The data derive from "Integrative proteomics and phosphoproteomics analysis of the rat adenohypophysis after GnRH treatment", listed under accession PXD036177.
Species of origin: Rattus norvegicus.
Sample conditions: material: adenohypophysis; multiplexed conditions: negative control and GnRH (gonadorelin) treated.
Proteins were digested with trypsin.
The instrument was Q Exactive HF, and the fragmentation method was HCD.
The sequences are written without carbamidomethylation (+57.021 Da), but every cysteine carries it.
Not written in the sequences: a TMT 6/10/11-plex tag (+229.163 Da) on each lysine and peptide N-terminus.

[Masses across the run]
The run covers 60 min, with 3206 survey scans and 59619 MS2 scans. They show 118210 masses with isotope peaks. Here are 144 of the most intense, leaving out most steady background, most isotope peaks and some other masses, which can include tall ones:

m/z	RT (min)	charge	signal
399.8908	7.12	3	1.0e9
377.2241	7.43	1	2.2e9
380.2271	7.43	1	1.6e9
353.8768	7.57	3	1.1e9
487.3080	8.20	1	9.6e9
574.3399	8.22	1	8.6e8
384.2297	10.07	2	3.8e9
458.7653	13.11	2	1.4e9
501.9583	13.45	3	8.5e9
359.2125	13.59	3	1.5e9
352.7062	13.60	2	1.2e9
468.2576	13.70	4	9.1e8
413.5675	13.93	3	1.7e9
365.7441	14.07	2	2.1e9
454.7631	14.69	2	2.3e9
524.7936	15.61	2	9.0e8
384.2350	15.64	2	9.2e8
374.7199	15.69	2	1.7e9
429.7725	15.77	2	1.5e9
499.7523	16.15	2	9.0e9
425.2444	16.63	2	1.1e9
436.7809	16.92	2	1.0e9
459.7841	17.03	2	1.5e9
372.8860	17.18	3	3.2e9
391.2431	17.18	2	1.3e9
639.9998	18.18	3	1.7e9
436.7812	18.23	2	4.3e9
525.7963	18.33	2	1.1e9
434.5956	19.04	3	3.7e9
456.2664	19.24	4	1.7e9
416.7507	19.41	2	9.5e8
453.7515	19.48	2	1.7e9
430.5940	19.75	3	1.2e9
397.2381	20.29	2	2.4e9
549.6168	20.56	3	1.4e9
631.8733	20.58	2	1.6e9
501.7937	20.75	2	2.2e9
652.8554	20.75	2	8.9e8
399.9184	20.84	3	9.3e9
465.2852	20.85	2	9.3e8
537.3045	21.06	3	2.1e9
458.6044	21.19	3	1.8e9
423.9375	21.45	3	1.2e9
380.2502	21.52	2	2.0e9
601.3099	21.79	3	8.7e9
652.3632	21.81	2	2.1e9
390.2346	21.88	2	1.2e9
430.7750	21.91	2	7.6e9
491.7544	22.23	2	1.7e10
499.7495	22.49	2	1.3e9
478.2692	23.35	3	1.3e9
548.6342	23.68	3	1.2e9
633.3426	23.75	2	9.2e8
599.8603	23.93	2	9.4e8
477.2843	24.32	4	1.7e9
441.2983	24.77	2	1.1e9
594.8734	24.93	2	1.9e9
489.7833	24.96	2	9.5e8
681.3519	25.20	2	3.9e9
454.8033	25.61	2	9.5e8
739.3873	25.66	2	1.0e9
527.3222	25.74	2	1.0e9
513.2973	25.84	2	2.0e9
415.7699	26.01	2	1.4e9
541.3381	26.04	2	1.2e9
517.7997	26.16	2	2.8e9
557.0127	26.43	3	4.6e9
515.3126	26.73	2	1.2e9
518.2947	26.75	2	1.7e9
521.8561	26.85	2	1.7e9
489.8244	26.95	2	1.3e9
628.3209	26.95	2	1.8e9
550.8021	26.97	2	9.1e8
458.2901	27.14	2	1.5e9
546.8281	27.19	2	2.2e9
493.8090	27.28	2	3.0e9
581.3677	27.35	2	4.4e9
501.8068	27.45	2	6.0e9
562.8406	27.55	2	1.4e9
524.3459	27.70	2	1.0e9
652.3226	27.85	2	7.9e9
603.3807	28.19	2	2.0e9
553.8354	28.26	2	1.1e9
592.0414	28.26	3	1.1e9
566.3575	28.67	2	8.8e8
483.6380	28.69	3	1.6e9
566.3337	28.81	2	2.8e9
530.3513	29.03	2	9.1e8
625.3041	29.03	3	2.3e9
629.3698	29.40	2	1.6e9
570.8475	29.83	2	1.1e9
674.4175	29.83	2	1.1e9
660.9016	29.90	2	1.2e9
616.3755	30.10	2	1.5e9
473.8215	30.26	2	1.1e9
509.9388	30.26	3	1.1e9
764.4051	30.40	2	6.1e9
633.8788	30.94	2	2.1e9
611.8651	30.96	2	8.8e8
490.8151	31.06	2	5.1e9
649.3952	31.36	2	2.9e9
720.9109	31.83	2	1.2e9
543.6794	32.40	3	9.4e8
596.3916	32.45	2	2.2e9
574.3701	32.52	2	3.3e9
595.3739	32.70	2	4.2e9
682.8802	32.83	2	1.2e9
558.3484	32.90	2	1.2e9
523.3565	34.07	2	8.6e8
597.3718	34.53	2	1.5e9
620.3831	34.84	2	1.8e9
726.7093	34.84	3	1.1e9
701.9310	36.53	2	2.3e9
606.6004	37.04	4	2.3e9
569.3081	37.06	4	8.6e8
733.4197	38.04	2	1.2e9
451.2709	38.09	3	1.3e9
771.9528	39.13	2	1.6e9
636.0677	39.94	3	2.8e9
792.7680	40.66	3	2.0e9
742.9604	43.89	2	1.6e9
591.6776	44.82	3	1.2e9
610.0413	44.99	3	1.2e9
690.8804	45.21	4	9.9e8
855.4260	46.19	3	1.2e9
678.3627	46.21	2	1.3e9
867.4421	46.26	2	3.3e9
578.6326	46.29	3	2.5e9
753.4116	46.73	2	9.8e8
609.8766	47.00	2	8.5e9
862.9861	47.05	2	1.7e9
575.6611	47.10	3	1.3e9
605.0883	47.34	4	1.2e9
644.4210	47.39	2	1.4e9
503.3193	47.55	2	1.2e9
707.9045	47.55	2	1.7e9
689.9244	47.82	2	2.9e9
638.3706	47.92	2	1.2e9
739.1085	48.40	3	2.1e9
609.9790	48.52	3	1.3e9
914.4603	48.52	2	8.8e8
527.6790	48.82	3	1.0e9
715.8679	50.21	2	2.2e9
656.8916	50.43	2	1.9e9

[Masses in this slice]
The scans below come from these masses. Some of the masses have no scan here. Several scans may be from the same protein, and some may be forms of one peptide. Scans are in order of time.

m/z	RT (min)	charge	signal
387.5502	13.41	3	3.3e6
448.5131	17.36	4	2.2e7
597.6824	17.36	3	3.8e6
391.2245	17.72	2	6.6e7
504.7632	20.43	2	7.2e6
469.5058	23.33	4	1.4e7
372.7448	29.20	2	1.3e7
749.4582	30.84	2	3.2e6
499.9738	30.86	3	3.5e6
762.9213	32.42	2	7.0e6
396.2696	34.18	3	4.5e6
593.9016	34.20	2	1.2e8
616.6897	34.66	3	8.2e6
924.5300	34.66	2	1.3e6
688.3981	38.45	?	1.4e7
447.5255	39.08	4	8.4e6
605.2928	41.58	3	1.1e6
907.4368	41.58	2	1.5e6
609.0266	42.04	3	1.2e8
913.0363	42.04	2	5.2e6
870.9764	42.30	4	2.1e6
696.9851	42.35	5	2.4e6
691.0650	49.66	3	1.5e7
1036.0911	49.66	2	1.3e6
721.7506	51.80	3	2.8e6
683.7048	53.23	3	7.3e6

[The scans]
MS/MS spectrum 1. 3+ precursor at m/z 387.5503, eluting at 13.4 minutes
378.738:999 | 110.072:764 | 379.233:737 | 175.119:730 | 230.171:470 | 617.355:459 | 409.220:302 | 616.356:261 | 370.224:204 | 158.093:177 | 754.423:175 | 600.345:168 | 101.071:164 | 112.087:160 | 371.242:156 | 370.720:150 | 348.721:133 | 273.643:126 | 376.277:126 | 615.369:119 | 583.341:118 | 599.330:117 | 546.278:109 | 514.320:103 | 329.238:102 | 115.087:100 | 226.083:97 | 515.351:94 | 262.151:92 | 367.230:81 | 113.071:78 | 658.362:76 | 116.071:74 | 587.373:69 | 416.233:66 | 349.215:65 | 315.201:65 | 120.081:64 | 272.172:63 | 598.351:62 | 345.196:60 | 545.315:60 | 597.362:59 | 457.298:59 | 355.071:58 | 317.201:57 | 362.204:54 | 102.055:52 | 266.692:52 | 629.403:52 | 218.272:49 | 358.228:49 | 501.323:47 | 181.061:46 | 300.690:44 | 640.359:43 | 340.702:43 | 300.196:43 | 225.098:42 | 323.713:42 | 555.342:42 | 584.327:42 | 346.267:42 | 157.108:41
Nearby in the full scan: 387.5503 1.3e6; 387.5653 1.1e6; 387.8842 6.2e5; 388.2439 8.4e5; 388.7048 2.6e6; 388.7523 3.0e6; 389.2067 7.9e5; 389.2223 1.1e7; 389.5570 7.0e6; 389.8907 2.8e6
Peptide: VQGTHFSR
Match confidence: firm
Marked peaks:
m/z 110.072: H immonium
m/z 175.119: y1
m/z 230.171: whole tag
m/z 409.220: y3
m/z 158.093: y1-NH3
m/z 101.071: Q immonium
m/z 112.087: R-NH3 immonium
m/z 273.643: y4^2+
m/z 615.369: b4
m/z 546.278: y4
m/z 514.320: b3
m/z 329.238: b1
m/z 262.151: y2
m/z 587.373: a4
m/z 120.081: F immonium
m/z 597.362: b4-H2O
m/z 457.298: b2
m/z 157.108: y1-H2O

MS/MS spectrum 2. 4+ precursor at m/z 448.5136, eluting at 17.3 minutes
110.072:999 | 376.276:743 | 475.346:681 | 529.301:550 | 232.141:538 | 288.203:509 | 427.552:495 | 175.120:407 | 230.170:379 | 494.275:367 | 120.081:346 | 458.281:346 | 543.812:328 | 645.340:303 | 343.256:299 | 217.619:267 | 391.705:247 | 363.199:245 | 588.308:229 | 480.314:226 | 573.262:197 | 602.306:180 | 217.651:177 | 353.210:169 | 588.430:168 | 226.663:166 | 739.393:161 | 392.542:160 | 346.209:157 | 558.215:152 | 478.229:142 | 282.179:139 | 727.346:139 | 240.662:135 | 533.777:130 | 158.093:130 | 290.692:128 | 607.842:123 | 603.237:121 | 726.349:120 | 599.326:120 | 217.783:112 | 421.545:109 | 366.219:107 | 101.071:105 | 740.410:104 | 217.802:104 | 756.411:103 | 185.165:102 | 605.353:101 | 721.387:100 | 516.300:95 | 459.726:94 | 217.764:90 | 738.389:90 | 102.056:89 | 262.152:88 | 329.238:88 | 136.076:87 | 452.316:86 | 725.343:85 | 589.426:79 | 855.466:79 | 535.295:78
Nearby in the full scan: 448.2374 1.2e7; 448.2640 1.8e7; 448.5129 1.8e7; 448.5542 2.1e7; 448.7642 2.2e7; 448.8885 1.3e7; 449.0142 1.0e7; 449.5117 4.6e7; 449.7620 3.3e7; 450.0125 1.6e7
Peptide: NATEHVQGHLVK
Match confidence: firm
Marked peaks:
m/z 110.072: H immonium
m/z 376.276: y1
m/z 475.346: y2
m/z 230.170: whole tag
m/z 645.340: b4
m/z 391.705: b5^2+
m/z 602.306: b9^2+
m/z 588.430: y3
m/z 533.777: b8^2+
m/z 101.071: Q immonium
m/z 516.300: b3
m/z 102.056: E immonium

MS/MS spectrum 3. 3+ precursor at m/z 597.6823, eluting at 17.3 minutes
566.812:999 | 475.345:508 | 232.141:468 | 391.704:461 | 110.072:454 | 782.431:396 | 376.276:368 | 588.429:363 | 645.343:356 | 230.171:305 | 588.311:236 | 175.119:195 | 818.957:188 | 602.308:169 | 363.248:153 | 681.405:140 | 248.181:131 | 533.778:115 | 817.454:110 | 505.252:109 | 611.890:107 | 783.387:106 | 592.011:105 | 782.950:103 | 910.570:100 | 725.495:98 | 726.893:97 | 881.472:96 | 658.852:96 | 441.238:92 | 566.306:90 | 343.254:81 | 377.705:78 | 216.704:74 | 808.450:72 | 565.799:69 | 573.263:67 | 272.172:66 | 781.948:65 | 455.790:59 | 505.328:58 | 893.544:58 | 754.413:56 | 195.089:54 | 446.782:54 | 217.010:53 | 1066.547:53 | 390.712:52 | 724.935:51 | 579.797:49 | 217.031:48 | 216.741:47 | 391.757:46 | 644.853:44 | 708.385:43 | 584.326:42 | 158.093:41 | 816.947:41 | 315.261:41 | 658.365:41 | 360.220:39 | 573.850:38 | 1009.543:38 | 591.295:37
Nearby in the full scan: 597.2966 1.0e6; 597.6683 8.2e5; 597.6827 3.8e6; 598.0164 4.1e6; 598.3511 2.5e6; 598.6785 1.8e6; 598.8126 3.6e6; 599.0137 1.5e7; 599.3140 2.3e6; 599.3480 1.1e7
The same neutral mass as scan 2, in a different charge state and at about the same time. Shared peaks include scan 2's b4, b5^2+, b8^2+, b9^2+, y1, y2 and y3.
Peptide: NATEHVQGHLVK
Match confidence: firm
Marked peaks:
m/z 475.345: y2
m/z 391.704: b5^2+
m/z 110.072: H immonium
m/z 376.276: y1
m/z 588.429: y3
m/z 645.343: b4
m/z 230.171: whole tag
m/z 602.308: b9^2+
m/z 363.248: y4^2+
m/z 533.778: b8^2+
m/z 592.011: precursor-NH3^3+
m/z 910.570: y6
m/z 725.495: y4
m/z 881.472: b6
m/z 658.852: b10^2+
m/z 441.238: b6^2+
m/z 455.790: y6^2+
m/z 505.328: y7^2+
m/z 893.544: y6-NH3
m/z 195.089: int GH
m/z 1066.547: b8
m/z 391.757: y5^2+
m/z 708.385: b11^2+
m/z 573.850: y8^2+

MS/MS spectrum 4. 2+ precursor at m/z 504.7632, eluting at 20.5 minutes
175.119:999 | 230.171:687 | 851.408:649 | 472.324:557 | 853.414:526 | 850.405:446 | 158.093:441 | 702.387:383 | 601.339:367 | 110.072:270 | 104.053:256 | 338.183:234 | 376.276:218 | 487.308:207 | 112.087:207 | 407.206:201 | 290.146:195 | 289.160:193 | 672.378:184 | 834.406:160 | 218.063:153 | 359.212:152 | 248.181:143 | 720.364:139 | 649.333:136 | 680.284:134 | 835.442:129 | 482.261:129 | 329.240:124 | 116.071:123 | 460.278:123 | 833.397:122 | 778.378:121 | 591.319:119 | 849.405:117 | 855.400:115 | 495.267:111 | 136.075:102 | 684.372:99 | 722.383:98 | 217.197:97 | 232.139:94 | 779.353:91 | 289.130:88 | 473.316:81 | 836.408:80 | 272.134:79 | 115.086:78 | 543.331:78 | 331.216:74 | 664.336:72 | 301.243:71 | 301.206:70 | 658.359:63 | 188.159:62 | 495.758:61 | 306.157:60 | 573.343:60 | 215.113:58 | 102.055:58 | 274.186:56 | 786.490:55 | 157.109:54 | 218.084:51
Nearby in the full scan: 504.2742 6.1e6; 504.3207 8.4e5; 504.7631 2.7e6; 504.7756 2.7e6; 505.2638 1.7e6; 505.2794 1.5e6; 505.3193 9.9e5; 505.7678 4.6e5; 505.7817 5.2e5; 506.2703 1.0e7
Peptide: VMMEGGR
Match confidence: firm
Marked peaks:
m/z 175.119: y1
m/z 230.171: whole tag
m/z 158.093: y1-NH3
m/z 104.053: M immonium
m/z 112.087: R-NH3 immonium
m/z 289.160: y3
m/z 834.406: b6
m/z 720.364: b4
m/z 680.284: y6
m/z 329.240: b1
m/z 460.278: b2
m/z 591.319: b3
m/z 232.139: y2
m/z 272.134: y3-NH3
m/z 301.243: a1
m/z 495.758: precursor-H2O^2+
m/z 215.113: y2-NH3
m/z 102.055: E immonium
m/z 157.109: y1-H2O

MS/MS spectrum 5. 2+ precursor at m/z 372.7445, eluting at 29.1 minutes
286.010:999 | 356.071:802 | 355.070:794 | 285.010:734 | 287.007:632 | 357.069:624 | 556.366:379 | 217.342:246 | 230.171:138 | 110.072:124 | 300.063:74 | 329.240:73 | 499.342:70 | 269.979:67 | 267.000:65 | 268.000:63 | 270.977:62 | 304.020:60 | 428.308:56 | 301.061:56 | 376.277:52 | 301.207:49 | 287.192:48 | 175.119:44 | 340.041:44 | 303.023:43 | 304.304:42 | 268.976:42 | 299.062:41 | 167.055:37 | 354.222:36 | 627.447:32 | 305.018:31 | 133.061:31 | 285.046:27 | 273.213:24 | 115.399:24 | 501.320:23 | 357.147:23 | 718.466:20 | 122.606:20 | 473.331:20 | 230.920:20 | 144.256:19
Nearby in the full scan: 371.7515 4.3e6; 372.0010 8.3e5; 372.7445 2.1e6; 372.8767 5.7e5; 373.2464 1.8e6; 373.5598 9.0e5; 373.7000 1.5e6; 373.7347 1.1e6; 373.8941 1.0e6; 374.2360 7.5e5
Peptide: not identified

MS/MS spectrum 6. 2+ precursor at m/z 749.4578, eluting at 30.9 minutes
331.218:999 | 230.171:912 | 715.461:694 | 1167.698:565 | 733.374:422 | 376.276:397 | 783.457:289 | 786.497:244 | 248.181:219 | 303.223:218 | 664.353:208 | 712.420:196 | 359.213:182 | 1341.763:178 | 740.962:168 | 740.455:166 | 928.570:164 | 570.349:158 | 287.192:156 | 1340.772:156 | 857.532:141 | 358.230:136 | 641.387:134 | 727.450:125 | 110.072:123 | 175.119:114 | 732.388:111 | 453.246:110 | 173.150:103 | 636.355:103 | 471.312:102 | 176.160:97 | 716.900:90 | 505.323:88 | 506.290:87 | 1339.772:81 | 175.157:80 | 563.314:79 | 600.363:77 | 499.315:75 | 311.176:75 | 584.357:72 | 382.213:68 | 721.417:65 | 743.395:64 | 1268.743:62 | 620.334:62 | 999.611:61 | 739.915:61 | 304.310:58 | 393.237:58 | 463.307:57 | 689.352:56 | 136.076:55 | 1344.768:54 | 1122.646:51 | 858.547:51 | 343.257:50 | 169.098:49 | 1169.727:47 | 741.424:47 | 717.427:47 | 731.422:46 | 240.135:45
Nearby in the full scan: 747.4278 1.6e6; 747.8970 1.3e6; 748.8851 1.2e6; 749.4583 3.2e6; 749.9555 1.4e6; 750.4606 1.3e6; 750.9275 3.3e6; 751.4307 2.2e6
Peptide: TPAAAAAPLEK
Match confidence: firm
Marked peaks:
m/z 331.218: b1
m/z 230.171: whole tag
m/z 715.461: y4
m/z 1167.698: y10
m/z 376.276: y1
m/z 783.457: b7
m/z 786.497: y5
m/z 303.223: a1
m/z 712.420: b6
m/z 740.962: precursor-H2O^2+ isotope
m/z 740.455: precursor-H2O^2+
m/z 928.570: y7
m/z 570.349: b4
m/z 857.532: y6
m/z 641.387: b5
m/z 453.246: int PAAAAA
m/z 471.312: a3
m/z 505.323: y2
m/z 499.315: b3
m/z 311.176: int PAAA
m/z 584.357: y10^2+
m/z 382.213: int PAAAA
m/z 999.611: y8
m/z 1122.646: b10
m/z 169.098: int PA
m/z 240.135: int PAA

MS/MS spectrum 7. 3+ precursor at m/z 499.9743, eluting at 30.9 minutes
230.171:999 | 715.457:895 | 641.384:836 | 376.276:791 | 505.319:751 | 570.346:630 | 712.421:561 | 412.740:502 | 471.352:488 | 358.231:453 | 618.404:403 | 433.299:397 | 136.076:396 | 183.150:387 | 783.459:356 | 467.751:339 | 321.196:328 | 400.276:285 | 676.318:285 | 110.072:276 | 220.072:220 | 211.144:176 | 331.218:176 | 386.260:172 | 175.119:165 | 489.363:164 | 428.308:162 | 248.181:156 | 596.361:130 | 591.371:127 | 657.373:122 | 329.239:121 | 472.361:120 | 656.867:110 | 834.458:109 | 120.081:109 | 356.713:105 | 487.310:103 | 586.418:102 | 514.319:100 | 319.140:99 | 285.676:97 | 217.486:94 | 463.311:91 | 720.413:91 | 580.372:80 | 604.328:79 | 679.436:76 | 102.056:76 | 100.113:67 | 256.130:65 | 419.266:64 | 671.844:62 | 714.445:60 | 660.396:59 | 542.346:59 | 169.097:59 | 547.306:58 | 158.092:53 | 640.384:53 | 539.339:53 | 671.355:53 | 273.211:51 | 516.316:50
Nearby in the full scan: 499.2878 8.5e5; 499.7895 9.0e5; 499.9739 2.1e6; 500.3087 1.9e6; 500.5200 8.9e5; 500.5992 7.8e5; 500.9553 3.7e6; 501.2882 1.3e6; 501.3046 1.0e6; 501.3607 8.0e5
Same neutral mass as scan 6, in a different charge state and at about the same time. Recurring here: that scan's b1, b4, b5, b6, b7, y1, y2 and y4.
Peptide: TPAAAAAPLEK
Match confidence: firm
Marked peaks:
m/z 230.171: whole tag
m/z 715.457: y4
m/z 641.384: b5
m/z 376.276: y1
m/z 505.319: y2
m/z 570.346: b4
m/z 712.421: b6
m/z 358.231: y4^2+
m/z 618.404: y3
m/z 183.150: int PL-CO
m/z 783.459: b7
m/z 400.276: a2
m/z 211.144: int PL
m/z 331.218: b1
m/z 487.310: y2-H2O
m/z 102.056: E immonium
m/z 169.097: int PA
Further peaks fit a co-eluting peptide: VVYENAYGK [z=3] - b2 428.308, y2 433.299, b3 591.371, y3 596.361, b4 720.413, b5 834.458

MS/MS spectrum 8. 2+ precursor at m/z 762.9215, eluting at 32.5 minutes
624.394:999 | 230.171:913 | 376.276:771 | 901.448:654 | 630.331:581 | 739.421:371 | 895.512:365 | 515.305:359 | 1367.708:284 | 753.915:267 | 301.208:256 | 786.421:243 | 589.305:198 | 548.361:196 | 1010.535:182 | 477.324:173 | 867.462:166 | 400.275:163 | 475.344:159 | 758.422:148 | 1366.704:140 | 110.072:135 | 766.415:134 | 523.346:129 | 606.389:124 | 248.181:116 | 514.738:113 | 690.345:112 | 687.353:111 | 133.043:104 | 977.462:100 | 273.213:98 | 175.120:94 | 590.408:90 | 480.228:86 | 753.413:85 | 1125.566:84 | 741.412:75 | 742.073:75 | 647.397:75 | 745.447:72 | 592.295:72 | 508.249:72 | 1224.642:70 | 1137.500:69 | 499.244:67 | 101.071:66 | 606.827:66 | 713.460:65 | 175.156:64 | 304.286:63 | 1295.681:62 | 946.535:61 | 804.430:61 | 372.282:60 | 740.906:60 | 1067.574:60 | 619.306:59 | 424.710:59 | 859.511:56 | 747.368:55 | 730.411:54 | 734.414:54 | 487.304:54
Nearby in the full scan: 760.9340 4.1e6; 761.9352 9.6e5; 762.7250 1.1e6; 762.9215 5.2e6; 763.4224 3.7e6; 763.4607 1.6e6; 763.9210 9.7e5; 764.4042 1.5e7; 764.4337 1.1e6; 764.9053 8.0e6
Peptide: AVDDGVN(deam)TFK
Match confidence: firm
Marked peaks:
m/z 624.394: y3
m/z 230.171: whole tag
m/z 376.276: y1
m/z 901.448: b7
m/z 630.331: b4
m/z 739.421: y4
m/z 895.512: y6
m/z 515.305: b3
m/z 753.915: precursor-H2O^2+
m/z 301.208: b1
m/z 786.421: b6
m/z 1010.535: y7
m/z 400.275: b2
m/z 758.422: a6
m/z 523.346: y2
m/z 606.389: y3-H2O
m/z 687.353: b5
m/z 273.213: a1
m/z 1125.566: y8
m/z 1224.642: y9
m/z 372.282: a2
m/z 487.304: a3

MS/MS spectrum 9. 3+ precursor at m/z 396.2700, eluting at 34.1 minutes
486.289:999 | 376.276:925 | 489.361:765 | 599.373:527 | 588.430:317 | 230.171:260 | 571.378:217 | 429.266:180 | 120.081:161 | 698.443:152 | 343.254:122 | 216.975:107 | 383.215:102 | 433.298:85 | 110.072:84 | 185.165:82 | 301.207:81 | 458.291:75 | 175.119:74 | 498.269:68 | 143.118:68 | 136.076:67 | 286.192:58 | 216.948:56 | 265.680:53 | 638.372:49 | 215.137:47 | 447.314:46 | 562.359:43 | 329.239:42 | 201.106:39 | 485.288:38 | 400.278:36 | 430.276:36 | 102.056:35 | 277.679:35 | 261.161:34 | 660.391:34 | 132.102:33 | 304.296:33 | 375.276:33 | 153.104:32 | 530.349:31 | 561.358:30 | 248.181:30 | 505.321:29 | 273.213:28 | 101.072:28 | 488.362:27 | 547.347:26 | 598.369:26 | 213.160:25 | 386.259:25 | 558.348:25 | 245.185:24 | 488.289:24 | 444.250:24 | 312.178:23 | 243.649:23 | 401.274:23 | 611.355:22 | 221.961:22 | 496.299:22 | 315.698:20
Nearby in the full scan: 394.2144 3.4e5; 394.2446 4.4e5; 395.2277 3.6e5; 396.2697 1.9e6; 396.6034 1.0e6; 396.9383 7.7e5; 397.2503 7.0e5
Peptide: AQGIVLK
Match confidence: firm
Marked peaks:
m/z 486.289: b3
m/z 376.276: y1
m/z 489.361: y2
m/z 599.373: b4
m/z 588.430: y3
m/z 230.171: whole tag
m/z 571.378: a4
m/z 429.266: b2
m/z 698.443: b5
m/z 185.165: int IV-CO
m/z 301.207: b1
m/z 458.291: a3
m/z 273.213: a1
m/z 101.072: Q immonium
m/z 213.160: int IV
m/z 245.185: y2^2+
m/z 401.274: a2

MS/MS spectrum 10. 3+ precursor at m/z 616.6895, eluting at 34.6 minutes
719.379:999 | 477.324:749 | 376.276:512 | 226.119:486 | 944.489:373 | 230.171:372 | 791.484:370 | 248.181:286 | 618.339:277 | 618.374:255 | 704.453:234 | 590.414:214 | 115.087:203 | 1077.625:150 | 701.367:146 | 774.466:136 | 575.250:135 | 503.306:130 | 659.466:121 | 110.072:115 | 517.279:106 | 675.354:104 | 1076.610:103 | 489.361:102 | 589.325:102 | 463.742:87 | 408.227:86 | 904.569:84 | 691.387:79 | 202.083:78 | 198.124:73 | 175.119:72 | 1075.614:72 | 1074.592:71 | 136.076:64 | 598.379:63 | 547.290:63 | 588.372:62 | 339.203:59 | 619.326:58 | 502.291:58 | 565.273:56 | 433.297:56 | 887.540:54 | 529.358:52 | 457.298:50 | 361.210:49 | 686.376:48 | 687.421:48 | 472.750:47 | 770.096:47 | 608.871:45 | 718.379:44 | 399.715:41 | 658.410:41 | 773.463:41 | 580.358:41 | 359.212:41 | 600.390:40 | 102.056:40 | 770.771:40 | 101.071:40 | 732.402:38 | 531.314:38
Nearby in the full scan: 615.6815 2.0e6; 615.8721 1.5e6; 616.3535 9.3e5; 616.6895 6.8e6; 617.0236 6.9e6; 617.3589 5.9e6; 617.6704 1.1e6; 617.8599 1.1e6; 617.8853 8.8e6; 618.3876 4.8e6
Peptide: ETSATPQISNLTK
Match confidence: firm
Marked peaks:
m/z 719.379: b5
m/z 477.324: y2
m/z 376.276: y1
m/z 226.119: int PQ
m/z 944.489: b7
m/z 230.171: whole tag
m/z 791.484: y5
m/z 618.339: b4
m/z 704.453: y4
m/z 590.414: y3
m/z 701.367: b5-H2O
m/z 774.466: y5-NH3
m/z 904.569: y6
m/z 691.387: a5
m/z 202.083: int SN
m/z 198.124: int PQ-CO
m/z 547.290: b3
m/z 339.203: int PQI
m/z 887.540: y6-NH3
m/z 687.421: y4-NH3
m/z 773.463: y5-H2O
m/z 359.212: b1
m/z 102.056: E immonium
m/z 101.071: Q immonium

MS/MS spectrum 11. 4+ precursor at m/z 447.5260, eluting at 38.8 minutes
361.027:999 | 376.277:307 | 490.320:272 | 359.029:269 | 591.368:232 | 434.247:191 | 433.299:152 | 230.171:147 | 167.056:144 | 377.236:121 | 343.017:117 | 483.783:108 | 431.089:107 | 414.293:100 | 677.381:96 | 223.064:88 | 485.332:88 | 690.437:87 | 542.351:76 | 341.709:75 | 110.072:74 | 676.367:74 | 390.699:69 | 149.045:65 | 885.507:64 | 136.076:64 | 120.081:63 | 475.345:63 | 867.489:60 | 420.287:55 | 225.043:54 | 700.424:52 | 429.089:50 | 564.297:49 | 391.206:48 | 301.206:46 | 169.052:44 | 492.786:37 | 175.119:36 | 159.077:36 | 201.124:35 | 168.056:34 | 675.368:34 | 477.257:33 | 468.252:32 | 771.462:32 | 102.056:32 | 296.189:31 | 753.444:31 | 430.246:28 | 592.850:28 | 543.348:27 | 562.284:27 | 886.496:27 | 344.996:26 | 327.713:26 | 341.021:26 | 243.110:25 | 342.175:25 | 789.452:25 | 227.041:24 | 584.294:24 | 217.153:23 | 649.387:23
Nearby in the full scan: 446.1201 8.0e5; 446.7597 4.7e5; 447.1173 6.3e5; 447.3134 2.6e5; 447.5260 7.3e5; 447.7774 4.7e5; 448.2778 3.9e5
Peptide: AIAGTGANVIVTGGK
Match confidence: firm
Marked peaks:
m/z 376.277: y1
m/z 490.320: y3
m/z 591.368: y4
m/z 433.299: y2
m/z 230.171: whole tag
m/z 414.293: b2
m/z 485.332: b3
m/z 690.437: y5
m/z 542.351: b4
m/z 885.507: b8
m/z 867.489: b8-H2O
m/z 700.424: b6
m/z 301.206: b1
m/z 771.462: b7
m/z 296.189: y4^2+
m/z 753.444: b7-H2O
m/z 243.110: int GAN
m/z 342.175: int GANV
m/z 217.153: y2^2+

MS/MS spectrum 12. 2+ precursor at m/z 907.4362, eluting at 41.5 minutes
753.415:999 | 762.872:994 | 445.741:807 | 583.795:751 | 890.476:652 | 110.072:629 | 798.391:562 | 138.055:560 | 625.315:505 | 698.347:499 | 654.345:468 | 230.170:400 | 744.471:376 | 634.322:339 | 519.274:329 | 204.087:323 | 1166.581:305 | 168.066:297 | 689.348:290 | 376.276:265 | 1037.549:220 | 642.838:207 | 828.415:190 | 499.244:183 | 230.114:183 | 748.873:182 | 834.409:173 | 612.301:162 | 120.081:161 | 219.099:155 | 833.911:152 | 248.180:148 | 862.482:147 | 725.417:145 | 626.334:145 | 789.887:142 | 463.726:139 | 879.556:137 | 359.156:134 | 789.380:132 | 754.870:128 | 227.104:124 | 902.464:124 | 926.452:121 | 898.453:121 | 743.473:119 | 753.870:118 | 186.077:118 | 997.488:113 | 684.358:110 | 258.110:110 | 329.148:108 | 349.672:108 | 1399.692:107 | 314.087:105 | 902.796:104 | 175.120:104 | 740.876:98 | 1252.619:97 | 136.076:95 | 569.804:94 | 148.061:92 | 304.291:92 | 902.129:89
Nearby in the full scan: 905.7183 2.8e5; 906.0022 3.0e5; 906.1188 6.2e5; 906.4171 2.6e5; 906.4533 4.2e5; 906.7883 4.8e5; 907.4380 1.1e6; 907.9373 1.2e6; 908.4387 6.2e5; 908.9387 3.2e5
Peptide: GYGFVHFETQEAAE
Match confidence: firm
Marked peaks:
m/z 753.415: b5
m/z 762.872: b11^2+
m/z 583.795: b8^2+
m/z 890.476: b6
m/z 110.072: H immonium
m/z 798.391: b12^2+
m/z 625.315: b9-H2O^2+
m/z 698.347: b10^2+
m/z 654.345: b4
m/z 230.170: whole tag
m/z 634.322: b9^2+
m/z 519.274: b7^2+
m/z 1166.581: b8
m/z 689.348: b10-H2O^2+
m/z 1037.549: b7
m/z 230.114: int TQ
m/z 834.409: b13^2+ isotope
m/z 120.081: F immonium
m/z 219.099: y2
m/z 833.911: b13^2+
m/z 862.482: a6
m/z 725.417: a5
m/z 789.887: b12-NH3^2+
m/z 359.156: int ETQ
m/z 789.380: b12-H2O^2+
m/z 753.870: b11-H2O^2+
m/z 258.110: int QE
m/z 329.148: int QEA
m/z 136.076: Y immonium
m/z 148.061: y1

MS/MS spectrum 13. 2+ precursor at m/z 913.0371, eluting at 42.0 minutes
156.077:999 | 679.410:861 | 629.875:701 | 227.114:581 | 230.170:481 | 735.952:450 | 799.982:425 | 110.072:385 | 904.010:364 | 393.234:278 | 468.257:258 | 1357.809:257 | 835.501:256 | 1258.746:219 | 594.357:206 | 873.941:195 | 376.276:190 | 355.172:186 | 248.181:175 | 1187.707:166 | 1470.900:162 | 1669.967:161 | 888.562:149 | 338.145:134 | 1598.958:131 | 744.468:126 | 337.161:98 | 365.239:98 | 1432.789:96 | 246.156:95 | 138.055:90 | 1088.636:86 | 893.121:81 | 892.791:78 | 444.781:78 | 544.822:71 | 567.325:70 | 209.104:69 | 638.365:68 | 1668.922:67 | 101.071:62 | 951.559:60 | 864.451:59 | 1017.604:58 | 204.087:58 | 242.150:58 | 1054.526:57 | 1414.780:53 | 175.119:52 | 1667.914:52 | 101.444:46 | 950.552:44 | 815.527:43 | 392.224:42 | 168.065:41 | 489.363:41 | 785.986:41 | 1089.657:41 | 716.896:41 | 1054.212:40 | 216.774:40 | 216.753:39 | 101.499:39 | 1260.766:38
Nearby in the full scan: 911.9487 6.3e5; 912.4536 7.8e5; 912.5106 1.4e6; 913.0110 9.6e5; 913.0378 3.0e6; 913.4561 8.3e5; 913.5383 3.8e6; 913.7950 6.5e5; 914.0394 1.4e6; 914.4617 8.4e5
Peptide: SKVDEAVAVLQAH
Match confidence: firm
Marked peaks:
m/z 156.077: y1
m/z 679.410: b9^2+
m/z 629.875: b8^2+
m/z 227.114: y2
m/z 230.170: whole tag
m/z 735.952: b10^2+
m/z 799.982: b11^2+
m/z 110.072: H immonium
m/z 468.257: y4
m/z 1357.809: b9
m/z 835.501: b12^2+
m/z 1258.746: b8
m/z 594.357: b7^2+
m/z 355.172: y3
m/z 1187.707: b7
m/z 1470.900: b10
m/z 888.562: b4
m/z 338.145: y3-NH3
m/z 1598.958: b11
m/z 337.161: y3-H2O
m/z 1088.636: b6
m/z 544.822: b6^2+
m/z 567.325: y5
m/z 209.104: y2-H2O
m/z 638.365: y6
m/z 101.071: Q immonium
m/z 1017.604: b5
m/z 242.150: int LQ

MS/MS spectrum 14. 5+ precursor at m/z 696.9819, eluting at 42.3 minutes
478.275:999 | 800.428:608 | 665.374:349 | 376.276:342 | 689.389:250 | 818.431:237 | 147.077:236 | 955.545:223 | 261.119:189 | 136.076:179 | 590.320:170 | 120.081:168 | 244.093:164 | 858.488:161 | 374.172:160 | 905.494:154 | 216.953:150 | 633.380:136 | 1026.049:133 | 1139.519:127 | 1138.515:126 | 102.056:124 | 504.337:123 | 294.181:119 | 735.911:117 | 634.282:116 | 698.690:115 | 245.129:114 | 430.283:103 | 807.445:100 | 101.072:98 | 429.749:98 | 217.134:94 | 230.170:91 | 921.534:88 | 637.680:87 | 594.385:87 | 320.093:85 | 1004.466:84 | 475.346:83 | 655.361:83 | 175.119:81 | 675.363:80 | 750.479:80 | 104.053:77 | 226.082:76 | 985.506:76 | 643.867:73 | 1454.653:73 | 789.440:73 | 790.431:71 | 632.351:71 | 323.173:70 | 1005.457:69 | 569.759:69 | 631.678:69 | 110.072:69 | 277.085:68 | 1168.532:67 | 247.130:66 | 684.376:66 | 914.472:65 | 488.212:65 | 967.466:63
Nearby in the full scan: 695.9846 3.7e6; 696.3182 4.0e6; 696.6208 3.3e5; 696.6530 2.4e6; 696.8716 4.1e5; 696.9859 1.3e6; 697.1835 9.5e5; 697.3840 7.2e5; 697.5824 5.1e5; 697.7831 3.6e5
Peptide: QAPQPAVHVQGQEPLTASMLAAAPPQEQK
Match confidence: good
Marked peaks:
m/z 478.275: y6^2+
m/z 800.428: b13^2+
m/z 376.276: y1
m/z 955.545: y6
m/z 858.488: y5
m/z 905.494: b15^2+
m/z 633.380: y3
m/z 1026.049: b18-H2O^2+
m/z 102.056: E immonium
m/z 504.337: y2
m/z 735.911: b12^2+
m/z 101.072: Q immonium
m/z 429.749: y5^2+
m/z 230.170: whole tag
m/z 921.534: b7
m/z 104.053: M immonium
m/z 632.351: int PAVHVQ
m/z 323.173: int PQP
m/z 110.072: H immonium

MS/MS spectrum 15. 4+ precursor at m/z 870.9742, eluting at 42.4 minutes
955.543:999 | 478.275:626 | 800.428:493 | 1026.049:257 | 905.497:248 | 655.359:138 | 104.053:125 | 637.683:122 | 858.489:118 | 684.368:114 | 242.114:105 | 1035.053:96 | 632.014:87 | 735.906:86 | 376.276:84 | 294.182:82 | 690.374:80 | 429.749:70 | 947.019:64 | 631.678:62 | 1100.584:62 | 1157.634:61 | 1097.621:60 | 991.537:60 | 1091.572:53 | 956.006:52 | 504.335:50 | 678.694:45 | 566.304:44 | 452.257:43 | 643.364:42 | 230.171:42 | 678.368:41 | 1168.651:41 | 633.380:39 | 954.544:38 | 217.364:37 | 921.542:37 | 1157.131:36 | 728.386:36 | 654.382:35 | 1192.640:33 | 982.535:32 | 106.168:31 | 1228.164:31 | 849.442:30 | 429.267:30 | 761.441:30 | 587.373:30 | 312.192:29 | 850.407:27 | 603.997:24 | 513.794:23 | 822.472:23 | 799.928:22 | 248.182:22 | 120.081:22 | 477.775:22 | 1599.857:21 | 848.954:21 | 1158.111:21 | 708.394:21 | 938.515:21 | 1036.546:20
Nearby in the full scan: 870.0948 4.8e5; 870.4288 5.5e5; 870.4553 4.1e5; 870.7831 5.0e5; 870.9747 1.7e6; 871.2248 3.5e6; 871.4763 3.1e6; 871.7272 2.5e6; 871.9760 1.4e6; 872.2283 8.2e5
The same neutral mass as scan 14, in a different charge state and at about the same time. Recurring here: that scan's b15^2+, y1, y2, y3, y5, y5^2+, y6 and y6^2+.
Peptide: QAPQPAVHVQGQEPLTASMLAAAPPQEQK
Match confidence: firm
Marked peaks:
m/z 955.543: y6
m/z 478.275: y6^2+
m/z 800.428: b13^2+
m/z 1026.049: b18-H2O^2+
m/z 905.497: b15^2+
m/z 104.053: M immonium
m/z 858.489: y5
m/z 1035.053: b18^2+
m/z 735.906: b12^2+
m/z 376.276: y1
m/z 294.182: int PLT-H2O
m/z 429.749: y5^2+
m/z 947.019: b16-H2O^2+
m/z 1100.584: b19^2+
m/z 1157.634: b20^2+ isotope
m/z 1097.621: y8
m/z 991.537: b17^2+
m/z 1091.572: b19-H2O^2+
m/z 504.335: y2
m/z 643.364: b10^2+
m/z 230.171: whole tag
m/z 1168.651: y9
m/z 633.380: y3
m/z 921.542: b7
m/z 1157.131: b20^2+
m/z 654.382: b4
m/z 1192.640: b21^2+
m/z 982.535: b17-H2O^2+
m/z 1228.164: b22^2+
m/z 429.267: b2
m/z 761.441: y4
m/z 312.192: int PLT
m/z 513.794: y7^2+
m/z 822.472: b6
m/z 1599.857: b13
m/z 848.954: b14^2+
m/z 938.515: y6-NH3

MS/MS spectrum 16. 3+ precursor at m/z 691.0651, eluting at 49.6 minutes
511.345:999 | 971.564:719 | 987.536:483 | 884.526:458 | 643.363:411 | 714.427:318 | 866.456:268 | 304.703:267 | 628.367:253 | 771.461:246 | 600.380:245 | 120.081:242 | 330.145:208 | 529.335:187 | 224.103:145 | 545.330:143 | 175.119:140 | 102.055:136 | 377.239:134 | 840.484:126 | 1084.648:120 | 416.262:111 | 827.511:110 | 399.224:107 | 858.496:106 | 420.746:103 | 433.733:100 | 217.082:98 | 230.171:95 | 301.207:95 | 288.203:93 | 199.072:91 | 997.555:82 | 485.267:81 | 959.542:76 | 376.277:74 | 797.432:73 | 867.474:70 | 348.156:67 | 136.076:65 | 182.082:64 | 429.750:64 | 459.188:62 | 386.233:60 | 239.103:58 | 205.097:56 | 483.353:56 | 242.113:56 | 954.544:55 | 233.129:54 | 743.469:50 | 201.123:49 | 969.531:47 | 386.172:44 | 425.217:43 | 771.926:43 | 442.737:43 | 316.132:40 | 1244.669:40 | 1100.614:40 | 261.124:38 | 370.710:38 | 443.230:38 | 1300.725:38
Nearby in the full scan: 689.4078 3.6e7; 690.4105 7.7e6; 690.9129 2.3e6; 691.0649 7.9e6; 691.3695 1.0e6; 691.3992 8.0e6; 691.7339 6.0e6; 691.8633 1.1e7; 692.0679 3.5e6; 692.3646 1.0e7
Peptide: APLPYSEISGLNALQLR
Match confidence: firm
Marked peaks:
m/z 511.345: b3
m/z 971.564: y9
m/z 987.536: b7
m/z 884.526: y8
m/z 714.427: y6
m/z 771.461: b5
m/z 600.380: y5
m/z 330.145: int PYS-H2O
m/z 175.119: y1
m/z 102.055: E immonium
m/z 840.484: b6-H2O
m/z 1084.648: y10
m/z 416.262: y3
m/z 827.511: y7
m/z 858.496: b6
m/z 217.082: int SE
m/z 230.171: whole tag
m/z 301.207: b1
m/z 288.203: y2
m/z 199.072: int SE-H2O
m/z 959.542: a7
m/z 348.156: int PYS
m/z 136.076: Y immonium
m/z 483.353: a3
m/z 954.544: y9-NH3
m/z 233.129: int PY-CO
m/z 743.469: a5
m/z 201.123: int IS
m/z 969.531: b7-H2O
m/z 1244.669: b10
m/z 1100.614: b8
m/z 261.124: int PY
m/z 1300.725: y12

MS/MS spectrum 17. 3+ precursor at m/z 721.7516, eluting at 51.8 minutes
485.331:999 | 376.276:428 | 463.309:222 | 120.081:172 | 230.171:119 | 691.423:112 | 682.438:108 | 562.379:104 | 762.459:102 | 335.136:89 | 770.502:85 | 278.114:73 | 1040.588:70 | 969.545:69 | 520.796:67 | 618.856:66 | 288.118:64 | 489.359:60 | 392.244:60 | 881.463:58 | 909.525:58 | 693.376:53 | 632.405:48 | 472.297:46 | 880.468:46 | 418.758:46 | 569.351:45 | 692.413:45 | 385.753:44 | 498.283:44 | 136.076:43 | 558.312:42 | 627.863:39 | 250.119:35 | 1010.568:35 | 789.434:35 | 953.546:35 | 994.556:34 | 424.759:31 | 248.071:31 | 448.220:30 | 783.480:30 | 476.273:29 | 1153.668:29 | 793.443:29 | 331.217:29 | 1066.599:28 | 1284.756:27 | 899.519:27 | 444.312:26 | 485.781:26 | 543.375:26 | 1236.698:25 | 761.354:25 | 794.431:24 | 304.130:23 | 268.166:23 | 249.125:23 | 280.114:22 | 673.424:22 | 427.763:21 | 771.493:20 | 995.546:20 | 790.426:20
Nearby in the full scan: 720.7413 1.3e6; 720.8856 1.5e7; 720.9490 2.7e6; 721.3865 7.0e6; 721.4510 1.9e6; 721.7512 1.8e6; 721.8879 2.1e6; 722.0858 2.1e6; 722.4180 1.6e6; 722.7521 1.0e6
Peptide: ELPLTADALTFAEVSK
Match confidence: firm
Marked peaks:
m/z 376.276: y1
m/z 463.309: y2
m/z 120.081: F immonium
m/z 230.171: whole tag
m/z 691.423: y4
m/z 682.438: b4
m/z 562.379: y3
m/z 762.459: y5
m/z 1040.588: b8
m/z 969.545: b7
m/z 288.118: int TAD
m/z 909.525: y6
m/z 472.297: b2
m/z 569.351: b3
m/z 1010.568: y7
m/z 789.434: y13-NH3^2+
m/z 783.480: b5
m/z 1153.668: b9
m/z 331.217: a1
m/z 1236.698: b10-H2O

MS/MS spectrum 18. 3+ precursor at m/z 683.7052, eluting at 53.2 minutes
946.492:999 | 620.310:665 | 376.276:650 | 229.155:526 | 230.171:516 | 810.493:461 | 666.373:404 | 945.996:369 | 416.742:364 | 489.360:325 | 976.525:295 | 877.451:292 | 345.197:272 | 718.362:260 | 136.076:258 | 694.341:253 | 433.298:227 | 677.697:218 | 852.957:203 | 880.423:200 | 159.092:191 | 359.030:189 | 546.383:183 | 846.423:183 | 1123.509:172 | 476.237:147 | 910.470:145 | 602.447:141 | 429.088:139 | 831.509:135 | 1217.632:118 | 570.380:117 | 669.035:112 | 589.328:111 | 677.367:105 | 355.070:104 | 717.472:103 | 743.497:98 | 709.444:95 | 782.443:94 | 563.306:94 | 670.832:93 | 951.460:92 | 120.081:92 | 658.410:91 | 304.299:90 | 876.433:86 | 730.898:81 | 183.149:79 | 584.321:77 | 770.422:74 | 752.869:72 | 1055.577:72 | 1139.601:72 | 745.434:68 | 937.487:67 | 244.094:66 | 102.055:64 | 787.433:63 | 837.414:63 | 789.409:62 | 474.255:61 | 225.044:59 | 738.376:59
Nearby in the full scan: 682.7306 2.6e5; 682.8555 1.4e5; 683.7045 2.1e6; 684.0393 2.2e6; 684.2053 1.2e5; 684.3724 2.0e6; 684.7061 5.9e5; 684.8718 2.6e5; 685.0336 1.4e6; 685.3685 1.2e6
Peptide: DMLEASILDTYLGK plus a sodium ion in place of a proton (+21.982 Da), site not determined
Match confidence: good
Marked peaks:
m/z 376.276: y1
m/z 230.171: whole tag
m/z 810.493: y5
m/z 666.373: y10^2+
m/z 345.197: b1
m/z 718.362: b4
m/z 136.076: Y immonium
m/z 433.298: y2
m/z 677.697: precursor-H2O^3+
m/z 852.957: y13^2+
m/z 546.383: y3
m/z 476.237: b2
m/z 589.328: b3
m/z 709.444: y4
m/z 876.433: b6
m/z 730.898: y11^2+
m/z 102.055: E immonium
m/z 787.433: y12^2+
m/z 789.409: b5
m/z 474.255: y6^2+

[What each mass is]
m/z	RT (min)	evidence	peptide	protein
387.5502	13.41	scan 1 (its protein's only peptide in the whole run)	VQGTHFSR	Mdm1 (rests on one peptide)
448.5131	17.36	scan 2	NATEHVQGHLVK	Grk2
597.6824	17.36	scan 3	NATEHVQGHLVK	Grk2
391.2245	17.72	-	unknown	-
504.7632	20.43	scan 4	VMMEGGR	Pabpc1
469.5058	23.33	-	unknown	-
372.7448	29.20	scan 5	unknown	-
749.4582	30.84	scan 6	TPAAAAAPLEK	Clip1
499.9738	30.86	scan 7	TPAAAAAPLEK	Clip1
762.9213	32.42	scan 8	AVDDGVN(deam)TFK	Cct8
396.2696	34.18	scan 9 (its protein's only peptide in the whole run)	AQGIVLK	Arpc5l (rests on one peptide)
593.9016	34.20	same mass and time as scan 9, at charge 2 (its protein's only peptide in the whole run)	AQGIVLK	Arpc5l (rests on one peptide)
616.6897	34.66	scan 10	ETSATPQISNLTK	Clip1
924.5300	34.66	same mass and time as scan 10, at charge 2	ETSATPQISNLTK	Clip1
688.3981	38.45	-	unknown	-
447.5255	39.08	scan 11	AIAGTGANVIVTGGK	Cct8
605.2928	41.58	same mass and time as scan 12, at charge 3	GYGFVHFETQEAAE	Pabpc1
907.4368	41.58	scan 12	GYGFVHFETQEAAE	Pabpc1
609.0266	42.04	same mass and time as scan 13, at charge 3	SKVDEAVAVLQAH	Pabpc1
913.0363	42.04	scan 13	SKVDEAVAVLQAH	Pabpc1
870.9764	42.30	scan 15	QAPQPAVHVQGQEPLTASMLAAAPPQEQK	a variant or close relative of Pabpc1
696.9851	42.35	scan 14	QAPQPAVHVQGQEPLTASMLAAAPPQEQK	a variant or close relative of Pabpc1
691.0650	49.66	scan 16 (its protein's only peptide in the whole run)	APLPYSEISGLNALQLR	Pigs (rests on one peptide)
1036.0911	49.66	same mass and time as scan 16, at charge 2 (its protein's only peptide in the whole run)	APLPYSEISGLNALQLR	Pigs (rests on one peptide)
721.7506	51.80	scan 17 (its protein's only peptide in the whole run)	ELPLTADALTFAEVSK	Pkp3 (rests on one peptide)
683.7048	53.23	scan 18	DMLEASILDTYLGK + a sodium ion in place of a proton (+21.982 Da) (site open)	Cct8

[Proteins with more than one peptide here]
- Scans 4, 12, 13, 14 and 15: 4 peptides of Polyadenylate-binding protein 1 (Pabpc1, Q9EPH8) or of its close relatives.
- Scans 6, 7 and 10: 2 peptides of CAP-Gly domain-containing linker protein 1 (Clip1, Q9JK25). These scans cover residues 25-35 and 177-189 of its 1320 residues.
- Scans 8, 11 and 18: 3 peptides of T-complex protein 1 subunit theta (Cct8, D4ACB8). These scans cover residues 282-296, 391-400 and 491-504 of its 548 residues.